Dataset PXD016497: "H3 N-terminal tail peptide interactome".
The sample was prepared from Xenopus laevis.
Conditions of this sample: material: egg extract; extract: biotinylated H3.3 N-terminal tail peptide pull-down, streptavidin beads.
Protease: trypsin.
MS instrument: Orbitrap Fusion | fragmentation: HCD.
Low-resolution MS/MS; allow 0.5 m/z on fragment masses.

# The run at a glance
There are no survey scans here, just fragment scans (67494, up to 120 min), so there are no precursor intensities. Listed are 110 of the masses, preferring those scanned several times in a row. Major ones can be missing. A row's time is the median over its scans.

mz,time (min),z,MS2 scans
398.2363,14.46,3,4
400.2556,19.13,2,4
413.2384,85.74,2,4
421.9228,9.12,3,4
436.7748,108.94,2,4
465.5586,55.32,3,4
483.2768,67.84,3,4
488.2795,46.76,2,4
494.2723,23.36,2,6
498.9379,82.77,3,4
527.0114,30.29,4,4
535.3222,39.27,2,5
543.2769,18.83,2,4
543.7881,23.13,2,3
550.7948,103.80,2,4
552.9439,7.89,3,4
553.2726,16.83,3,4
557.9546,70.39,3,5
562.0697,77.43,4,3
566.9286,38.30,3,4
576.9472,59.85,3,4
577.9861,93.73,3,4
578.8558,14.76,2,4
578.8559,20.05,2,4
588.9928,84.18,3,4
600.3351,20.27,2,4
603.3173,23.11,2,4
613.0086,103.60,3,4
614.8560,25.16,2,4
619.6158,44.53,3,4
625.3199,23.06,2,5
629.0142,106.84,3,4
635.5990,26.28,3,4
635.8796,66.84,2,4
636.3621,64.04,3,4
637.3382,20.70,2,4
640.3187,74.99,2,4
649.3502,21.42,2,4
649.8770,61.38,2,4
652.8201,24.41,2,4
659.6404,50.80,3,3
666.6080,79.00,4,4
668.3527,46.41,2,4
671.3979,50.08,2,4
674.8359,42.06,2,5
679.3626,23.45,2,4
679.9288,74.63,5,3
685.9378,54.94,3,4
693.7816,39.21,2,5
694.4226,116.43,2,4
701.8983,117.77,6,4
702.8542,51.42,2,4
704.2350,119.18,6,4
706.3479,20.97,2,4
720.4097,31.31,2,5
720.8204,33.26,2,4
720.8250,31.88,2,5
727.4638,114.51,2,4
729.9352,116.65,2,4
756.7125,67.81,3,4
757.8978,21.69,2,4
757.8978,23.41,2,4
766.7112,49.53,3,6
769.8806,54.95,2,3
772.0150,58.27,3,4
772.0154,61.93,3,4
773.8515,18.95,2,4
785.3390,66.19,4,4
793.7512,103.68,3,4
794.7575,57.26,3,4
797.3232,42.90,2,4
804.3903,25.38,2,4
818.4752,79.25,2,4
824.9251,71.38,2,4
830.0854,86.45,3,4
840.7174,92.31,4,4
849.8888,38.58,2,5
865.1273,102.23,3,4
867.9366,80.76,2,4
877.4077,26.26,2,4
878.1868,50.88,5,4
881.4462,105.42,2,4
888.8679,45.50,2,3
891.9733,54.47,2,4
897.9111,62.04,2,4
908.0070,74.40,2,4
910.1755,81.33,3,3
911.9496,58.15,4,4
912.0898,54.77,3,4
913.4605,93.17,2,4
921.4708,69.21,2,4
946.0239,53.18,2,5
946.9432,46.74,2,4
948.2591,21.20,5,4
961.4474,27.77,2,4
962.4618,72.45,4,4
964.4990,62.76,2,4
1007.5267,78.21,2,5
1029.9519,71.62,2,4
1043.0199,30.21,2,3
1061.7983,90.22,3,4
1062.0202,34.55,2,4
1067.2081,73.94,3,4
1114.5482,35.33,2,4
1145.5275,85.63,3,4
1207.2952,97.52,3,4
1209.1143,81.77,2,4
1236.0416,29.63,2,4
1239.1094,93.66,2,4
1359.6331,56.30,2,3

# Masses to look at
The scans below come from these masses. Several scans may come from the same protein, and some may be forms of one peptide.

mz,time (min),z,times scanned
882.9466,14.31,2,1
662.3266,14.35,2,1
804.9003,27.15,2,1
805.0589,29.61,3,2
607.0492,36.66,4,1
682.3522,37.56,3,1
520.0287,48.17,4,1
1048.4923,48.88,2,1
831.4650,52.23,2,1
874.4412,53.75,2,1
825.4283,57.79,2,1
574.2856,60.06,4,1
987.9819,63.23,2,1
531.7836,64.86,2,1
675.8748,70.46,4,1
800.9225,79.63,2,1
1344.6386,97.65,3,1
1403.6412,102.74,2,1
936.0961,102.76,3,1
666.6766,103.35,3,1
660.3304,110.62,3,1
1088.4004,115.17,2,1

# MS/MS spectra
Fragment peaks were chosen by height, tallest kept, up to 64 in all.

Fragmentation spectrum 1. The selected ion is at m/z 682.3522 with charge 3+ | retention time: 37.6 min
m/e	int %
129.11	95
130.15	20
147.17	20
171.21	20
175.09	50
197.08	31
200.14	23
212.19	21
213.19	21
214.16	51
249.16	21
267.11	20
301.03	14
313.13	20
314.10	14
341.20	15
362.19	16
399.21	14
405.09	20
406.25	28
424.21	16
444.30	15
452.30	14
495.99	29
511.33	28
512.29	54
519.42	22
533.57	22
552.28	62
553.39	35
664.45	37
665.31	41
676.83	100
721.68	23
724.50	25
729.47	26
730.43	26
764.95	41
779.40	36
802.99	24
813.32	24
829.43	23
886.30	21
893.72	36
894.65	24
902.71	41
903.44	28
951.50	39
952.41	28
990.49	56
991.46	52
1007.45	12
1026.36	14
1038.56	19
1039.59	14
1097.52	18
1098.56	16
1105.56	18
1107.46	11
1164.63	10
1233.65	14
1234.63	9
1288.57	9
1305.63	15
Top hit: QLAQYHAKDPNNLFMVR
Posterior probability: 99%
Source protein: 26S proteasome non-ATPase regulatory subunit 2 (XELAEV_18027426mg, A0A974HKA0)
Interpreted peaks: 175.09 = y(1) | 405.09 = y(3) | 552.28 = y(4) | 665.31 = y(5) | 779.40 = y(6) | 990.49 = y(8) | 495.99 = y(8)^2+ | 1105.56 = y(9) | 1233.65 = y(10) | 721.68 = y(12)^2+ | 802.99 = y(13)^2+ | 902.71 = y(15)^2+ | 313.13 = b(3) | 886.30 = b(15)^2+ | 424.21 = b(4)-NH3 | 519.42 = b(9)-H2O^2+ | 214.16 = a(2) | 1234.63 = y(10) 13C

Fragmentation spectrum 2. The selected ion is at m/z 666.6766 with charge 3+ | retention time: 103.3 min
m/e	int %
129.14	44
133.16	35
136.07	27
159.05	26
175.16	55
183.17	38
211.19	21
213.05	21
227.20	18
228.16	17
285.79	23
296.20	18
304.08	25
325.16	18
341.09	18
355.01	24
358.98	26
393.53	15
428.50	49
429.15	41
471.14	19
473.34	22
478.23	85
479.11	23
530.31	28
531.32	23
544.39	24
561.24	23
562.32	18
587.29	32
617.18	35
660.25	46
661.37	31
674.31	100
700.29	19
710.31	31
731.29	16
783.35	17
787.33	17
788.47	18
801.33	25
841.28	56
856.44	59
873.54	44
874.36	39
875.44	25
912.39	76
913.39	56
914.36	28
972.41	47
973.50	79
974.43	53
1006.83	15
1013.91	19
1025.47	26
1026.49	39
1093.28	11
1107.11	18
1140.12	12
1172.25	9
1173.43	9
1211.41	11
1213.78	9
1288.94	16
Top hit: RFAADIISVLAMTMSSER
Posterior probability: 99%
Source protein: 26S proteasome non-ATPase regulatory subunit 2 (XELAEV_18027426mg, A0A974HKA0)
Interpreted peaks: 175.16 = y(1) | 478.23 = y(4) | 710.31 = y(6) | 841.28 = y(7) | 912.39 = y(8) | 1025.47 = y(9) | 1211.41 = y(11) | 561.24 = b(5) | 674.31 = b(6) | 787.33 = b(7) | 973.50 = b(9) | 856.44 = b(8)-H2O | 129.14 = a(1) | 304.08 = y(2) or b(2) | 479.11 = y(4) 13C | 913.39 = y(8) 13C | 974.43 = b(9) 13C

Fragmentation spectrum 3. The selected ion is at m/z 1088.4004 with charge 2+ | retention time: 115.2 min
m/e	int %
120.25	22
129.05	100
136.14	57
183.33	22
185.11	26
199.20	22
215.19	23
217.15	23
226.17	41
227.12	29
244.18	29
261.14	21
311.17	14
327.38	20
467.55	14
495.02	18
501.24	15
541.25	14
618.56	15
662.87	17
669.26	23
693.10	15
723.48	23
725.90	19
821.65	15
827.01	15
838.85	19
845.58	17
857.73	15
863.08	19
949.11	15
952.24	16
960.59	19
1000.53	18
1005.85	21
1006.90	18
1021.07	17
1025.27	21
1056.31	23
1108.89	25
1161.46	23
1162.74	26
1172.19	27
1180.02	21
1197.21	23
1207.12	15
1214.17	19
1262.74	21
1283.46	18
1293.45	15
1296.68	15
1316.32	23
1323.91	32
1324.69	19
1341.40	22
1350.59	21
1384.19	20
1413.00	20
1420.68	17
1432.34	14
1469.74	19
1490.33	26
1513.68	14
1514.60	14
Top hit: none found

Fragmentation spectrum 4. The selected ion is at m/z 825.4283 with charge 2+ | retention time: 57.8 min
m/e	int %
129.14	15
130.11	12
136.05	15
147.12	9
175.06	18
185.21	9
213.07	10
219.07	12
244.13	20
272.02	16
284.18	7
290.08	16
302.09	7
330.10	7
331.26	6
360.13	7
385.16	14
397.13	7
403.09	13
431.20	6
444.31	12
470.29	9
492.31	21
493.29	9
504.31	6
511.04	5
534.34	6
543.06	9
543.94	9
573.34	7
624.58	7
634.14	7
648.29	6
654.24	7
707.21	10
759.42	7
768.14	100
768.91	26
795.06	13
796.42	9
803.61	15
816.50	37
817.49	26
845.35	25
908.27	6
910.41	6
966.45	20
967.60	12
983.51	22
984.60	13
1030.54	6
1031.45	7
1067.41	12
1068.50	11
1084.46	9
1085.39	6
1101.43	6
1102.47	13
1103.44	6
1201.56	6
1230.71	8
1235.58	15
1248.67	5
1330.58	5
Top hit: DSSLYTPALEELRR
Posterior probability: 99%
Source protein: 26S proteasome non-ATPase regulatory subunit 2 (XELAEV_18027426mg, A0A974HKA0)
Interpreted peaks: 444.31 = y(3) | 573.34 = y(4) | 983.51 = y(8) | 492.31 = y(8)^2+ | 1084.46 = y(9) | 543.06 = y(9)^2+ | 624.58 = y(10)^2+ | 768.14 = y(13)^2+ | 290.08 = b(3) | 403.09 = b(4) | 966.45 = y(8)-NH3 | 272.02 = b(3)-H2O | 385.16 = b(4)-H2O | 175.06 = y(1) or a(2) | 816.50 = parent-H2O^2+ | 136.05 = imm. Y | 967.60 = y(8)-NH3 13C | 984.60 = y(8) 13C | 1085.39 = y(9) 13C

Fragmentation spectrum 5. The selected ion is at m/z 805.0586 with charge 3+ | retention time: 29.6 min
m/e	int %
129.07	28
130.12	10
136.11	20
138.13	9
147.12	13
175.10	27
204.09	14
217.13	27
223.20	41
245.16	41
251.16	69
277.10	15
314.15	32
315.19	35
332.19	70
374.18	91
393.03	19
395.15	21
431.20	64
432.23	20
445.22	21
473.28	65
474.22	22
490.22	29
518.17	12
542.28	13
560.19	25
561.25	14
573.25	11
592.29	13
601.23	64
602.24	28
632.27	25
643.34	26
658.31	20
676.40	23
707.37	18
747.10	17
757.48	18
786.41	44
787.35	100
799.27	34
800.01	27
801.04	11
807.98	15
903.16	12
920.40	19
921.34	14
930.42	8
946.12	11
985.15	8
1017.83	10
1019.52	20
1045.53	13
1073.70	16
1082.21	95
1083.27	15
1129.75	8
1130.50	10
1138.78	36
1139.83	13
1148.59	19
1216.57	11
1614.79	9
Top hit: HLSGEVAKEWQEVEEGDKSQK
Posterior probability: 90%
Source protein: 26S proteasome non-ATPase regulatory subunit 2 (XELAEV_18027426mg, A0A974HKA0)
Interpreted peaks: 147.12 = y(1) | 138.13 = y(2)^2+ | 490.22 = y(4) | 920.40 = y(8) | 1019.52 = y(9) | 1148.59 = y(10) | 1082.21 = y(19)^2+ | 1138.78 = y(20)^2+ | 251.16 = b(2) | 395.15 = b(4) | 129.07 = y(1)-H2O | 473.28 = y(4)-NH3 | 787.35 = y(13)-H2O^2+ | 1129.75 = y(20)-H2O^2+ | 676.40 = b(7)-H2O | 223.20 = a(2) | 799.27 = parent-H2O^3+ | 474.22 = y(4)-NH3 13C | 921.34 = y(8) 13C

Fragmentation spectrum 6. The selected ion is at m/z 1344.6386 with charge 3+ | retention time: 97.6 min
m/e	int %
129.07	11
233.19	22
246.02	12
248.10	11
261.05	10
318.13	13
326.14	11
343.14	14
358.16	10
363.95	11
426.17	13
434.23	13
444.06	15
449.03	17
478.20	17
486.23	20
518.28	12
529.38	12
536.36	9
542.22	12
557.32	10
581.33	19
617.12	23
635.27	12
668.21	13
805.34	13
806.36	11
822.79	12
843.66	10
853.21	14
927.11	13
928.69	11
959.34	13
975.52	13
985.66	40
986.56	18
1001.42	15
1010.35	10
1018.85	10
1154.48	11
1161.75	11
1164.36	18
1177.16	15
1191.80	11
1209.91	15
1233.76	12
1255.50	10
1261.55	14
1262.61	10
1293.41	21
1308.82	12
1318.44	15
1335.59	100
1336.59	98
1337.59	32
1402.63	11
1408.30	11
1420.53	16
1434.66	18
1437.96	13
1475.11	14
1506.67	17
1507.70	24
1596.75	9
Top hit: MNPYPVPEHLDNVPTTSGIPYGMSVPLDESNVFADTK
Posterior probability: 90%
Source protein: Homeotic protein spalt-major (sall4.L, A0A1L8ESQ6)
Interpreted peaks: 248.10 = y(2) | 434.23 = y(4) | 581.33 = y(5) | 1010.35 = y(9) | 1335.59 = y(12) | 1434.66 = y(13) | 985.66 = y(18)^2+ | 246.02 = b(2) | 343.14 = b(3) | 1293.41 = b(11) | 1506.67 = b(13) | 975.52 = b(18)^2+ | 129.07 = y(1)-H2O | 326.14 = b(3)-NH3 | 478.20 = a(4) | 1336.59 = y(12) 13C

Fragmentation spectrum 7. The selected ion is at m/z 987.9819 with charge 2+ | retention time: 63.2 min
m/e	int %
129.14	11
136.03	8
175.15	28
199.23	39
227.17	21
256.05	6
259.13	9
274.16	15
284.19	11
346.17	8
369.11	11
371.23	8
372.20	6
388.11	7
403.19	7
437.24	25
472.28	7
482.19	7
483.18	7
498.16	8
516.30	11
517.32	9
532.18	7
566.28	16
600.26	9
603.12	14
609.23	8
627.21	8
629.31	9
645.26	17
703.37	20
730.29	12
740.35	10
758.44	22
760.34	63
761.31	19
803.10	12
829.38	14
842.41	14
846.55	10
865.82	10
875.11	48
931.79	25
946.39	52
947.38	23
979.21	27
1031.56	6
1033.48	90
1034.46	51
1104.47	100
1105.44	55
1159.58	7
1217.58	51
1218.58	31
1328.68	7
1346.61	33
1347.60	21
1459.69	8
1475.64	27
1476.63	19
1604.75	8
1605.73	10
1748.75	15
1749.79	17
Top hit: LLGSEEELASWGHEYVR
Posterior probability: 99%
Source protein: 26S proteasome non-ATPase regulatory subunit 2 (XELAEV_18027426mg, A0A974HKA0) (or a close relative)
Interpreted peaks: 175.15 = y(1) | 274.16 = y(2) | 437.24 = y(3) | 566.28 = y(4) | 703.37 = y(5) | 760.34 = y(6) | 946.39 = y(7) | 1033.48 = y(8) | 1104.47 = y(9) | 1217.58 = y(10) | 609.23 = y(10)^2+ | 1346.61 = y(11) | 1475.64 = y(12) | 1604.75 = y(13) | 803.10 = y(13)^2+ | 846.55 = y(14)^2+ | 1748.75 = y(15) | 875.11 = y(15)^2+ | 227.17 = b(2) | 284.19 = b(3) | 371.23 = b(4) | 629.31 = b(6) | 758.44 = b(7) | 600.26 = y(10)-H2O^2+ | 1328.68 = y(11)-H2O | 482.19 = b(5)-H2O | 483.18 = b(5)-NH3 | 740.35 = b(7)-H2O | 199.23 = a(2) | 472.28 = a(5) | 730.29 = a(7) | 979.21 = parent-H2O^2+ | 136.03 = imm. Y | 761.31 = y(6) 13C | 947.38 = y(7) 13C | 1034.46 = y(8) 13C | 1105.44 = y(9) 13C | 1218.58 = y(10) 13C | 1347.60 = y(11) 13C | 1476.63 = y(12) 13C | 1749.79 = y(15) 13C

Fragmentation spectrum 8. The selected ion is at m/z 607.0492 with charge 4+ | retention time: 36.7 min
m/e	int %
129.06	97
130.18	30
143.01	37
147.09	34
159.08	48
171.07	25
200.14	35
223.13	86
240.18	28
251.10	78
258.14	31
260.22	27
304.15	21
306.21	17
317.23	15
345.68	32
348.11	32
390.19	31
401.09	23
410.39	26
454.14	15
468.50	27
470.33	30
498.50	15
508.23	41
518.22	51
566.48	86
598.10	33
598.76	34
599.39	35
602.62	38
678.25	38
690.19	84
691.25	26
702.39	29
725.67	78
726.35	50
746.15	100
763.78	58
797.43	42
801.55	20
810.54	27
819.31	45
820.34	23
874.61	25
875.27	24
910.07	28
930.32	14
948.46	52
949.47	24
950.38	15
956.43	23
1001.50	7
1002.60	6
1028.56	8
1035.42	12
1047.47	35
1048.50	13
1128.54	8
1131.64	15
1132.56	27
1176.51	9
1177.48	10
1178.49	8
Top hit: HLAGEVAKEWQEVEEGDKSQR
Posterior probability: 99%
Source protein: a variant or close relative of 26S proteasome non-ATPase regulatory subunit 2 (XELAEV_18027426mg, A0A974HKA0)
Interpreted peaks: 390.19 = y(3) | 518.22 = y(4) | 317.23 = y(5)^2+ | 345.68 = y(6)^2+ | 819.31 = y(7) | 410.39 = y(7)^2+ | 948.46 = y(8) | 1047.47 = y(9) | 1176.51 = y(10) | 746.15 = y(12)^2+ | 810.54 = y(13)^2+ | 874.61 = y(14)^2+ | 910.07 = y(15)^2+ | 725.67 = y(19)^3+ | 251.10 = b(2) | 508.23 = b(5) | 678.25 = b(7) | 468.50 = b(9)^2+ | 930.32 = y(8)-H2O | 801.55 = y(13)-H2O^2+ | 223.13 = a(2) | 304.15 = b(3)-H2O or b(6)^2+ | 690.19 = y(6) or b(12)^2+ | 602.62 = parent-H2O^4+ | 159.08 = imm. W | 820.34 = y(7) 13C | 949.47 = y(8) 13C | 1048.50 = y(9) 13C

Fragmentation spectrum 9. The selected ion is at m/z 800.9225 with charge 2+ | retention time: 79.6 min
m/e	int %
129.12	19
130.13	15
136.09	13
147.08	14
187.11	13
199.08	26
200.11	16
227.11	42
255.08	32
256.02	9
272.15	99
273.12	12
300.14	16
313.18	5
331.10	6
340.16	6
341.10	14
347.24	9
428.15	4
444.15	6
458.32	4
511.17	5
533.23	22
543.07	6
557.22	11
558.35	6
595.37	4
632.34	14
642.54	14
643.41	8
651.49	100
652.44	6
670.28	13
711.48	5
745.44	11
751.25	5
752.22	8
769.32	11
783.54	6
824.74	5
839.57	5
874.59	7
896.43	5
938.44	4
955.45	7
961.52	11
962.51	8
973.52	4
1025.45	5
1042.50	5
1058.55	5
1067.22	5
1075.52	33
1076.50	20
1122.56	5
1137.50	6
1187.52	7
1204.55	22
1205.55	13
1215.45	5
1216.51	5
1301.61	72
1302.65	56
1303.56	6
Top hit: WIPENSEIVWSIK
Posterior probability: 99%
Source protein: Adaptor related protein complex 1 subunit mu 1 S homeolog (ap1m1.S, Q4V857)
Interpreted peaks: 147.08 = y(1) | 347.24 = y(3) | 533.23 = y(4) | 632.34 = y(5) | 745.44 = y(6) | 874.59 = y(7) | 961.52 = y(8) | 1075.52 = y(9) | 1204.55 = y(10) | 1301.61 = y(11) | 651.49 = y(11)^2+ | 300.14 = b(2) | 129.12 = y(1)-H2O | 1058.55 = y(9)-NH3 | 1187.52 = y(10)-NH3 | 642.54 = y(11)-H2O^2+ | 272.15 = a(2) | 962.51 = y(8) 13C | 1076.50 = y(9) 13C | 1205.55 = y(10) 13C | 1302.65 = y(11) 13C

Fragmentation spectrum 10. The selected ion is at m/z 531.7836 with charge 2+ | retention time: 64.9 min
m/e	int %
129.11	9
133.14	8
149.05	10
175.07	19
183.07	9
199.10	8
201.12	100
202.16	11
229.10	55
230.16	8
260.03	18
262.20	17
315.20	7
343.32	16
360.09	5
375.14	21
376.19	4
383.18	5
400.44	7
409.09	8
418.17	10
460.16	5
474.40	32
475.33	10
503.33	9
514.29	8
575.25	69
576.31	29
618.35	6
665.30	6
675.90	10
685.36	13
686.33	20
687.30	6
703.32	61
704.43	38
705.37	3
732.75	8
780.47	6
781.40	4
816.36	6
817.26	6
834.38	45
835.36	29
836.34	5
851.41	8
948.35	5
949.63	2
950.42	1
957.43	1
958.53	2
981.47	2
Top hit: DLMQTVLSR
Posterior probability: 99%
Source protein: AP complex subunit sigma (Ap1s1, Q7ZX91)
Interpreted peaks: 175.07 = y(1) | 262.20 = y(2) | 375.14 = y(3) | 575.25 = y(5) | 703.32 = y(6) | 834.38 = y(7) | 418.17 = y(7)^2+ | 229.10 = b(2) | 360.09 = b(3) | 685.36 = y(6)-H2O | 686.33 = y(6)-NH3 | 343.32 = y(6)-H2O^2+ | 816.36 = y(7)-H2O | 201.12 = a(2) | 460.16 = a(4) | 474.40 = y(8)^2+ or y(4) | 376.19 = y(3) 13C | 576.31 = y(5) 13C | 687.30 = y(6)-NH3 13C | 835.36 = y(7) 13C

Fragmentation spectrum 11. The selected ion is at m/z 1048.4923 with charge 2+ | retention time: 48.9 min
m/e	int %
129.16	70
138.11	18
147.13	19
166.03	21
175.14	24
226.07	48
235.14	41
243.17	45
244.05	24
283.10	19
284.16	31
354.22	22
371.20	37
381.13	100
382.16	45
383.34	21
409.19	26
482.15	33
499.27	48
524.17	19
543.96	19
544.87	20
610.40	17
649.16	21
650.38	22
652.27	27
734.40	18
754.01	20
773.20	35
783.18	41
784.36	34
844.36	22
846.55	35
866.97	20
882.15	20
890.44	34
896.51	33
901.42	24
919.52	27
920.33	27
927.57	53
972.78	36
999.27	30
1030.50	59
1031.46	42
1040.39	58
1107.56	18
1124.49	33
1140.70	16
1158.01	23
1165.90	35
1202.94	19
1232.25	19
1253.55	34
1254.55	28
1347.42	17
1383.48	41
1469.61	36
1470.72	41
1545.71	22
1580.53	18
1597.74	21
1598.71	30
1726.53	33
Top hit: AGNKQQSEEDLLMQDFSR
Posterior probability: 99%
Source protein: Translocon-associated protein subunit gamma (ssr3.S, Q90YB2)
Interpreted peaks: 175.14 = y(1) | 409.19 = y(3) | 524.17 = y(4) | 652.27 = y(5) | 783.18 = y(6) | 896.51 = y(7) | 1124.49 = y(9) | 1253.55 = y(10) | 1469.61 = y(12) | 1597.74 = y(13) | 927.57 = y(15)^2+ | 129.16 = b(2) | 243.17 = b(3) | 371.20 = b(4) | 499.27 = b(5) | 844.36 = b(15)^2+ | 1107.56 = y(9)-NH3 | 226.07 = b(3)-NH3 | 354.22 = b(4)-NH3 | 482.15 = b(5)-NH3 | 610.40 = b(6)-NH3 | 1040.39 = parent-NH3^2+ | 1254.55 = y(10) 13C

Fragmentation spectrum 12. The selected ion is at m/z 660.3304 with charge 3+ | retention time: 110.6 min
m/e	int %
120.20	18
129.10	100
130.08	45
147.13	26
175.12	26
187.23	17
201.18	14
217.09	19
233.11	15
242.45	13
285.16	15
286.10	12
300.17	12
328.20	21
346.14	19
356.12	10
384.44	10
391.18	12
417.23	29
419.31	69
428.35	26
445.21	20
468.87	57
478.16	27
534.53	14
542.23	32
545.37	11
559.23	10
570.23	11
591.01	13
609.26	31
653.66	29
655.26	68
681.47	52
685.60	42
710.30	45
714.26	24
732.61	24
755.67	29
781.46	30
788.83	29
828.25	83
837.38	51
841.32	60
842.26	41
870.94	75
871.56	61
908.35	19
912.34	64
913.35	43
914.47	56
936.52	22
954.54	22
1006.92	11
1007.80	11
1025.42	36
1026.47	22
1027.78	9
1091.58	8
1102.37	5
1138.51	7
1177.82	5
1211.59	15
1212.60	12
Top hit: HFAADIISVLAMTMSSER
Posterior probability: 99%
Source protein: a variant or close relative of 26S proteasome non-ATPase regulatory subunit 2 (XELAEV_18027426mg, A0A974HKA0)
Interpreted peaks: 175.12 = y(1) | 391.18 = y(3) | 478.16 = y(4) | 609.26 = y(5) | 710.30 = y(6) | 841.32 = y(7) | 912.34 = y(8) | 1025.42 = y(9) | 1211.59 = y(11) | 285.16 = b(2) | 356.12 = b(3) | 542.23 = b(5) | 655.26 = b(6) | 428.35 = b(8)^2+ | 954.54 = b(9) | 534.53 = b(10)^2+ | 1138.51 = b(11) | 570.23 = b(11)^2+ | 685.60 = b(13)^2+ | 837.38 = b(8)-H2O | 468.87 = b(9)-H2O^2+ | 328.20 = b(6)^2+ or a(3) | 842.26 = y(7) 13C | 913.35 = y(8) 13C | 1026.47 = y(9) 13C | 1212.60 = y(11) 13C

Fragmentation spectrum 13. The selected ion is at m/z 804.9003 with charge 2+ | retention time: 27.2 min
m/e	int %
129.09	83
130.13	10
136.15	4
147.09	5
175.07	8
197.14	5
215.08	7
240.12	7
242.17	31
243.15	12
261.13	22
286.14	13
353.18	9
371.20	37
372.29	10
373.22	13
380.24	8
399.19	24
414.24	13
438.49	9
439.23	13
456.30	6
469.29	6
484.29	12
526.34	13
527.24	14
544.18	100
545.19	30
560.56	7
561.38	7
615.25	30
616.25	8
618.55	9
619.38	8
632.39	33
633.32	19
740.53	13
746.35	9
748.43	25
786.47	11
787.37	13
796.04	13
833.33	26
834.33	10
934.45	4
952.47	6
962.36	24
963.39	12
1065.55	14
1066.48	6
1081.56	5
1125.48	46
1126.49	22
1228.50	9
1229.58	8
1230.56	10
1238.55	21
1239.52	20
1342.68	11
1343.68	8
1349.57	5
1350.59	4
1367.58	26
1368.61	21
Top hit: LKEIYESMAPGENK
Posterior probability: 99%
Source protein: 26S proteasome non-ATPase regulatory subunit 2 (XELAEV_18027426mg, A0A974HKA0)
Interpreted peaks: 147.09 = y(1) | 261.13 = y(2) | 544.18 = y(5) | 615.25 = y(6) | 746.35 = y(7) | 833.33 = y(8) | 962.36 = y(9) | 1125.48 = y(10) | 1238.55 = y(11) | 1367.58 = y(12) | 242.17 = b(2) | 371.20 = b(3) | 484.29 = b(4) | 1065.55 = b(9) | 129.09 = y(1)-H2O | 373.22 = y(3)-NH3 | 527.24 = y(5)-NH3 | 1349.57 = y(12)-H2O | 353.18 = b(3)-H2O | 456.30 = a(4) | 748.43 = a(6) or y(13)^2+ | 796.04 = parent-H2O^2+ | 136.15 = imm. Y | 372.29 = b(3) 13C | 545.19 = y(5) 13C | 616.25 = y(6) 13C | 834.33 = y(8) 13C | 963.39 = y(9) 13C | 1066.48 = b(9) 13C | 1126.49 = y(10) 13C | 1239.52 = y(11) 13C | 1368.61 = y(12) 13C

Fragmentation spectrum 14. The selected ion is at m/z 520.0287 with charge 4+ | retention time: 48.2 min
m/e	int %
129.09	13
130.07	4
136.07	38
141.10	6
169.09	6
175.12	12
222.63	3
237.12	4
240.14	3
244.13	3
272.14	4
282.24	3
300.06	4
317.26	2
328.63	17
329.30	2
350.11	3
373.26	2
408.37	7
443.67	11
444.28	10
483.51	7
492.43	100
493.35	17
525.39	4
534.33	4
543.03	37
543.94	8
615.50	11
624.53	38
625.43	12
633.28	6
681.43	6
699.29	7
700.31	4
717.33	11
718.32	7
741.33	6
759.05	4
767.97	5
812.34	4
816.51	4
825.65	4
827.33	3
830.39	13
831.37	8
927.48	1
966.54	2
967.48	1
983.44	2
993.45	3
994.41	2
Against scan 4, the neutral mass is about 427.24 Da heavier. Recurring here: that scan's y(3), y(8)^2+, y(9)^2+, y(10)^2+ and y(13)^2+. Moved by the same mass: scan 4's b(3) to 717.33 (b(7) here), b(4) to 830.39 (b(8) here).
Top hit: LGEKDSSLYTPALEELRR
Posterior probability: 99%
Source protein: 26S proteasome non-ATPase regulatory subunit 2 (XELAEV_18027426mg, A0A974HKA0)
Interpreted peaks: 175.12 = y(1) | 444.28 = y(3) | 222.63 = y(3)^2+ | 408.37 = y(6)^2+ | 443.67 = y(7)^2+ | 492.43 = y(8)^2+ | 543.03 = y(9)^2+ | 624.53 = y(10)^2+ | 767.97 = y(13)^2+ | 825.65 = y(14)^2+ | 300.06 = b(3) | 717.33 = b(7) | 830.39 = b(8) | 993.45 = b(9) | 966.54 = y(8)-NH3 | 615.50 = y(10)-H2O^2+ | 699.29 = b(7)-H2O | 812.34 = b(8)-H2O | 136.07 = imm. Y | 718.32 = b(7) 13C | 831.37 = b(8) 13C | 967.48 = y(8)-NH3 13C | 994.41 = b(9) 13C

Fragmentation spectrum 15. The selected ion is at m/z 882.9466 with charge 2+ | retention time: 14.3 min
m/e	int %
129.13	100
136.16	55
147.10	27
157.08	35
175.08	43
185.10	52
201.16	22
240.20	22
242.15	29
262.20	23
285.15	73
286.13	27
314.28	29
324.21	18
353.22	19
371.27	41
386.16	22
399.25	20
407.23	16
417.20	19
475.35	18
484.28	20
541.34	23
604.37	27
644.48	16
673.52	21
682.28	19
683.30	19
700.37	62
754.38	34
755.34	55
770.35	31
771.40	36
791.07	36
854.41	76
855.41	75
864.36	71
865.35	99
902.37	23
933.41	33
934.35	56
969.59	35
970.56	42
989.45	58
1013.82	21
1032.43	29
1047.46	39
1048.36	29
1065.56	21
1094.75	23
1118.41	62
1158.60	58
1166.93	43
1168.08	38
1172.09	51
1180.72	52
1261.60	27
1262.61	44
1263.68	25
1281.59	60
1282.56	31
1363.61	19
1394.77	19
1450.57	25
Relative to scan 13, the neutral mass is about 156.09 Da heavier. The peaks in common include scan 13's b(2), b(3), b(4) and b(9). Shifted by that mass: scan 13's y(2) to 417.20 (y(3) here), y(5) to 700.37 (y(6) here), y(6) to 771.40 (y(7) here), y(7) to 902.37 (y(8) here), y(8) to 989.45 (y(9) here).
Top hit: LKEIYESMAPGENKR
Posterior probability: 90%
Source protein: 26S proteasome non-ATPase regulatory subunit 2 (XELAEV_18027426mg, A0A974HKA0)
Interpreted peaks: 175.08 = y(1) | 417.20 = y(3) | 700.37 = y(6) | 771.40 = y(7) | 386.16 = y(7)^2+ | 902.37 = y(8) | 989.45 = y(9) | 1118.41 = y(10) | 1281.59 = y(11) | 1394.77 = y(12) | 242.15 = b(2) | 371.27 = b(3) | 484.28 = b(4) | 1065.56 = b(9) | 157.08 = y(1)-H2O | 285.15 = y(2)-H2O | 399.25 = y(3)-H2O | 682.28 = y(6)-H2O | 683.30 = y(6)-NH3 | 353.22 = b(3)-H2O | 136.16 = imm. Y | 1282.56 = y(11) 13C

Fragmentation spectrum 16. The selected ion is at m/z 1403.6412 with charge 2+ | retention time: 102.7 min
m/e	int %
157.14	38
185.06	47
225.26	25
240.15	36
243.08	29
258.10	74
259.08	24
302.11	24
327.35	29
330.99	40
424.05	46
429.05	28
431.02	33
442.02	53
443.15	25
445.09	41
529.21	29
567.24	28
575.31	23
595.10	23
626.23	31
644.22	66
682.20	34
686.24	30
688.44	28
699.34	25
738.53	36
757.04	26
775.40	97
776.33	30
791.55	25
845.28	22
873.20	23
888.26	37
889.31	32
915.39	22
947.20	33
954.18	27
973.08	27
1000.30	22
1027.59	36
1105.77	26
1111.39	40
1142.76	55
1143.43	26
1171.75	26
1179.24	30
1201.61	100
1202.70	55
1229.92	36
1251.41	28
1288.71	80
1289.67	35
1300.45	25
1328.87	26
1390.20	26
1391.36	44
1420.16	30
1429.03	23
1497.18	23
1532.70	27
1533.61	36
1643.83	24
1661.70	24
Top hit: AIEQSDMLQEEDESPRSVLEEMGLA
Posterior probability: 90%
Source protein: AP complex subunit sigma (Ap1s1, Q7ZX91)
Interpreted peaks: 1201.61 = y(11) | 1288.71 = y(12) | 1532.70 = y(14) | 1661.70 = y(15) | 185.06 = b(2) | 442.02 = b(4) | 529.21 = b(5) | 644.22 = b(6) | 775.40 = b(7) | 888.26 = b(8) | 243.08 = y(3)-NH3 | 1643.83 = y(15)-H2O | 424.05 = b(4)-H2O | 626.23 = b(6)-H2O | 157.14 = a(2) | 776.33 = b(7) 13C | 1202.70 = y(11) 13C | 1289.67 = y(12) 13C

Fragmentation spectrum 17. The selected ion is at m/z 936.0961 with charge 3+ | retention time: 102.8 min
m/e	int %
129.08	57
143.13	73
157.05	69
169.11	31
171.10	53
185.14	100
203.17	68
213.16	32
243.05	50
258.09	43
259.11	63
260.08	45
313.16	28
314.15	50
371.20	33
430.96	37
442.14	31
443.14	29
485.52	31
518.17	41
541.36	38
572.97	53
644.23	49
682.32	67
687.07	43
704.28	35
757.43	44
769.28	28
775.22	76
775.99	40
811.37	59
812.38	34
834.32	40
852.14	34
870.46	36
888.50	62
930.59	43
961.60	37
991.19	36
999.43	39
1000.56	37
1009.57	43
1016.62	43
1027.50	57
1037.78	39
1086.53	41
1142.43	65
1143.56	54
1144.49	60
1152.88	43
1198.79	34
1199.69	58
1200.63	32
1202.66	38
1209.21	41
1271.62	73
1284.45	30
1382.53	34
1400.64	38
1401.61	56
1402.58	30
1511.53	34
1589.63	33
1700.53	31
The same neutral mass as scan 16, in a different charge state and at about the same time. The peaks in common include that scan's b(2), b(4), b(6), b(7) and b(8).
Top hit: AIEQSDMLQEEDESPRSVLEEMGLA
Posterior probability: 90%
Source protein: AP complex subunit sigma (Ap1s1, Q7ZX91)
Interpreted peaks: 203.17 = y(2) | 1016.62 = y(18)^2+ | 185.14 = b(2) | 314.15 = b(3) | 442.14 = b(4) | 644.23 = b(6) | 775.22 = b(7) | 888.50 = b(8) | 852.14 = b(15)^2+ | 1144.49 = b(20)^2+ | 157.05 = a(2)

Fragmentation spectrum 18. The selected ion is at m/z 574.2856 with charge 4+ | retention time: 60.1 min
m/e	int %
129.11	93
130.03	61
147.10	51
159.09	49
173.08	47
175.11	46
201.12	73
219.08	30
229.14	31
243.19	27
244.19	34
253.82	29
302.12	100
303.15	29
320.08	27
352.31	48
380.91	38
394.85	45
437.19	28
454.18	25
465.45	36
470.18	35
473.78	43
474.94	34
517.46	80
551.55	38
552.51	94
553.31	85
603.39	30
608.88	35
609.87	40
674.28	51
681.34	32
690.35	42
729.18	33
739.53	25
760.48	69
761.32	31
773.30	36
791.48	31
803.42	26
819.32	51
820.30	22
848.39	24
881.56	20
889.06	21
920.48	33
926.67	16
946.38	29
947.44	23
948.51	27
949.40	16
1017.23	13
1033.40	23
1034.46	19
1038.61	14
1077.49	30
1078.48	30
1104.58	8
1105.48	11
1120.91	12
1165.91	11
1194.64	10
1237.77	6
Relative to scan 7, this peptide measures about 319.16 Da heavier. The peaks in common include that scan's y(1), y(3), y(6), y(7), y(8) and y(9). Moved by the same mass: scan 7's b(3) to 603.39 (b(5) here), b(4) to 690.35 (b(6) here), b(6) to 948.51 (b(8) here), b(7) to 1077.49 (b(9) here).
Top hit: YRLLGSEEELASWGHEYVR
Posterior probability: 99%
Source protein: 26S proteasome non-ATPase regulatory subunit 2 (XELAEV_18027426mg, A0A974HKA0) (or a close relative)
Interpreted peaks: 175.11 = y(1) | 437.19 = y(3) | 219.08 = y(3)^2+ | 352.31 = y(5)^2+ | 760.48 = y(6) | 380.91 = y(6)^2+ | 946.38 = y(7) | 473.78 = y(7)^2+ | 1033.40 = y(8) | 517.46 = y(8)^2+ | 1104.58 = y(9) | 552.51 = y(9)^2+ | 320.08 = b(2) | 603.39 = b(5) | 690.35 = b(6) | 819.32 = b(7) | 948.51 = b(8) | 1077.49 = b(9) | 302.12 = b(5)^2+ or b(2)-H2O | 674.28 = y(11)^2+ or b(17)^3+ | 159.09 = imm. W | 761.32 = y(6) 13C | 820.30 = b(7) 13C | 947.44 = y(7) 13C | 949.40 = b(8) 13C | 1034.46 = y(8) 13C

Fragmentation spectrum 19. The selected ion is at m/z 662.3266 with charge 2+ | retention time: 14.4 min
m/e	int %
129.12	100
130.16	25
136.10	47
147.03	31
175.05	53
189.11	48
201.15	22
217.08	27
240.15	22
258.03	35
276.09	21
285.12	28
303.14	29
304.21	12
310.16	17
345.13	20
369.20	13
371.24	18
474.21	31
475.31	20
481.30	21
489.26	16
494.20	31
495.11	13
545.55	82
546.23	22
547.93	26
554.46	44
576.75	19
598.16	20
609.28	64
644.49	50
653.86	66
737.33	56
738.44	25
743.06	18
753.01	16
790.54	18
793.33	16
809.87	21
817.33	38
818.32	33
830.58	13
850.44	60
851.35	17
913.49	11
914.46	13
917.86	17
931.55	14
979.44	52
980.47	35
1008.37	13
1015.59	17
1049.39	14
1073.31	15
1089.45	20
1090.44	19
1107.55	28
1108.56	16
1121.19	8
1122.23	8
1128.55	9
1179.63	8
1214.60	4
Top hit: SEQELKDTFAR
Posterior probability: 90%
Source protein: 26S proteasome non-ATPase regulatory subunit 2 (XELAEV_18027426mg, A0A974HKA0)
Interpreted peaks: 175.05 = y(1) | 494.20 = y(4) | 609.28 = y(5) | 737.33 = y(6) | 369.20 = y(6)^2+ | 850.44 = y(7) | 979.44 = y(8) | 1107.55 = y(9) | 554.46 = y(9)^2+ | 217.08 = b(2) | 345.13 = b(3) | 474.21 = b(4) | 931.55 = b(8) | 913.49 = b(8)-H2O | 914.46 = b(8)-NH3 | 189.11 = a(2) | 495.11 = y(4) 13C | 738.44 = y(6) 13C | 851.35 = y(7) 13C | 980.47 = y(8) 13C | 1108.56 = y(9) 13C

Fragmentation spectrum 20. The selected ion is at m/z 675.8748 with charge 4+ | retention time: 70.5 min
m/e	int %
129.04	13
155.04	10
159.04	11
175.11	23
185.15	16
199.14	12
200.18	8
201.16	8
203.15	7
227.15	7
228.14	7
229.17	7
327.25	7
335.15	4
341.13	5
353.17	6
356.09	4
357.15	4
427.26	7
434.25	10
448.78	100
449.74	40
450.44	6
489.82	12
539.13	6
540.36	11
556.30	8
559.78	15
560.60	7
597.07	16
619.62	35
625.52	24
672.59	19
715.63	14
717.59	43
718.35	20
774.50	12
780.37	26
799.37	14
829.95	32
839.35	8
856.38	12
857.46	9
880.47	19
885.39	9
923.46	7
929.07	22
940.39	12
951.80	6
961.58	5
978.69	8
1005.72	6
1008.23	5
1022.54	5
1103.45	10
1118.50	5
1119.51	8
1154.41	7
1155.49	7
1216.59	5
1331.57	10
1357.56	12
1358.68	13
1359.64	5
Top hit: MAGAAHFLGPSNLSPGLTPLIVPQRR
Posterior probability: 99%
Source protein: Homeotic protein spalt-major (sall4.L, A0A1L8ESQ6)
Interpreted peaks: 175.11 = y(1) | 556.30 = y(4) | 978.69 = y(8) | 489.82 = y(8)^2+ | 540.36 = y(9)^2+ | 597.07 = y(10)^2+ | 717.59 = y(13)^2+ | 951.80 = y(18)^2+ | 1008.23 = y(19)^2+ | 672.59 = y(19)^3+ | 203.15 = b(2) | 539.13 = b(6) | 799.37 = b(8) | 856.38 = b(9) | 1154.41 = b(12) | 961.58 = y(8)-NH3 | 185.15 = b(2)-H2O | 1022.54 = b(11)-H2O | 625.52 = y(11)^2+ or b(13)-H2O^2+

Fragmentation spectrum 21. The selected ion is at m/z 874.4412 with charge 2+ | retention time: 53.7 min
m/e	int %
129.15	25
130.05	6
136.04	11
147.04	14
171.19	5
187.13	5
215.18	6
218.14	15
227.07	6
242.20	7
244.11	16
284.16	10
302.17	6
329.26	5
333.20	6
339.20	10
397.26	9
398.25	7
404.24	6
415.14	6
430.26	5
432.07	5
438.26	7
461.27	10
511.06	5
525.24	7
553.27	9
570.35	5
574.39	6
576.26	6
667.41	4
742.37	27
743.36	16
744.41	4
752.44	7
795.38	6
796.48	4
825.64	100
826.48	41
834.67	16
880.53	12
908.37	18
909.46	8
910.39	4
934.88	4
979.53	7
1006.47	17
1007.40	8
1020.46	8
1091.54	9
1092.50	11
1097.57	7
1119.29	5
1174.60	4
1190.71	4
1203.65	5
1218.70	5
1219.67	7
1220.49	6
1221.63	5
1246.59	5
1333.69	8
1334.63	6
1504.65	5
Top hit: RLS(ph)VDNQIPALGADAK
Posterior probability: 95%
Source protein: Homeotic protein spalt-major (sall4.L, A0A1L8ESQ6)
Interpreted peaks: 147.04 = y(1) | 218.14 = y(2) | 333.20 = y(3) | 404.24 = y(4) | 461.27 = y(5) | 574.39 = y(6) | 742.37 = y(8) | 1097.57 = y(11) | 1006.47 = b(8) | 1174.60 = b(10) | 339.20 = b(3)-H3PO4 | 438.26 = b(4)-H3PO4 | 553.27 = b(5)-H3PO4 | 667.41 = b(6)-H3PO4 | 795.38 = b(7)-H3PO4 | 908.37 = b(8)-H3PO4 | 1246.59 = b(12)-H3PO4 | 752.44 = b(15)-H3PO4^2+ | 129.15 = a(1) | 242.20 = a(2) | 825.64 = parent-H3PO4^2+ | 743.36 = y(8) 13C | 909.46 = b(8)-H3PO4 13C | 1007.40 = b(8) 13C

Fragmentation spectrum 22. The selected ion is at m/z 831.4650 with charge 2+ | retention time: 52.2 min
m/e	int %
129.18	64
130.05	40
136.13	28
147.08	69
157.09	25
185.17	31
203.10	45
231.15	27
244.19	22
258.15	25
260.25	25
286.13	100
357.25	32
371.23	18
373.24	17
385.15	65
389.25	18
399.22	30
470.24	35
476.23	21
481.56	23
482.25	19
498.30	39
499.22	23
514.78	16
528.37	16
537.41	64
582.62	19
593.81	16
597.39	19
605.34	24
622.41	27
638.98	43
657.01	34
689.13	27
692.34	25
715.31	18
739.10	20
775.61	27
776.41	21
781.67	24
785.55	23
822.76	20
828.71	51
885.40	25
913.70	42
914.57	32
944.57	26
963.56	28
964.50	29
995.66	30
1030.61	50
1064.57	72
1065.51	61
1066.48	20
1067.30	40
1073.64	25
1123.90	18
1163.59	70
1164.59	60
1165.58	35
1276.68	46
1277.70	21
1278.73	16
Top hit: no reliable match

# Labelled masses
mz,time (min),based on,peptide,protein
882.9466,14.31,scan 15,LKEIYESMAPGENKR,26S proteasome non-ATPase regulatory subunit 2 (A0A974HKA0)
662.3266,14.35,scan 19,SEQELKDTFAR,26S proteasome non-ATPase regulatory subunit 2 (A0A974HKA0)
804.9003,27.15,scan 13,LKEIYESMAPGENK,26S proteasome non-ATPase regulatory subunit 2 (A0A974HKA0)
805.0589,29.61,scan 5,HLSGEVAKEWQEVEEGDKSQK,26S proteasome non-ATPase regulatory subunit 2 (A0A974HKA0)
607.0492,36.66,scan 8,HLAGEVAKEWQEVEEGDKSQR,a variant or close relative of 26S proteasome non-ATPase regulatory subunit 2 (A0A974HKA0)
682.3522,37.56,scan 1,QLAQYHAKDPNNLFMVR,26S proteasome non-ATPase regulatory subunit 2 (A0A974HKA0)
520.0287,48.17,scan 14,LGEKDSSLYTPALEELRR,26S proteasome non-ATPase regulatory subunit 2 (A0A974HKA0)
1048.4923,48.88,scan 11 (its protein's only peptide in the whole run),AGNKQQSEEDLLMQDFSR,ssr3.S (rests on one peptide)
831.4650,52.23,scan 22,no label,-
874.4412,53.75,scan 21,RLS(ph)VDNQIPALGADAK,sall4.L
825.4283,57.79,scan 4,DSSLYTPALEELRR,26S proteasome non-ATPase regulatory subunit 2 (A0A974HKA0)
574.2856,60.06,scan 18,YRLLGSEEELASWGHEYVR,26S proteasome non-ATPase regulatory subunit 2 (A0A974HKA0) (or a close relative)
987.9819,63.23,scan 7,LLGSEEELASWGHEYVR,26S proteasome non-ATPase regulatory subunit 2 (A0A974HKA0) (or a close relative)
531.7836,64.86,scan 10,DLMQTVLSR,Ap1s1
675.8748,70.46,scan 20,MAGAAHFLGPSNLSPGLTPLIVPQRR,sall4.L
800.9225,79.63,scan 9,WIPENSEIVWSIK,ap1m1.S
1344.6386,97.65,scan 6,MNPYPVPEHLDNVPTTSGIPYGMSVPLDESNVFADTK,sall4.L
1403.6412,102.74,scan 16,AIEQSDMLQEEDESPRSVLEEMGLA,Ap1s1
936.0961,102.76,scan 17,AIEQSDMLQEEDESPRSVLEEMGLA,Ap1s1
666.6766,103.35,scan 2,RFAADIISVLAMTMSSER,26S proteasome non-ATPase regulatory subunit 2 (A0A974HKA0)
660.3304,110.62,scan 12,HFAADIISVLAMTMSSER,a variant or close relative of 26S proteasome non-ATPase regulatory subunit 2 (A0A974HKA0)
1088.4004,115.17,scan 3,no label,-

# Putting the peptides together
- Scans 1, 2, 4, 5, 7, 8, 12, 13, 14, 15, 18 and 19: 12 peptides of 26S proteasome non-ATPase regulatory subunit 2 (XELAEV_18027426mg, A0A974HKA0) or of its close relatives.
- Scans 6, 20 and 21: 3 peptides of Homeotic protein spalt-major (sall4.L, A0A1L8ESQ6). These scans cover residues 418-454, 850-875 and 941-956 of its 1063 residues.
- Scans 10, 16 and 17: 2 peptides of AP complex subunit sigma (Ap1s1, Q7ZX91). These scans cover residues 54-62 and 154-178 of its 178 residues.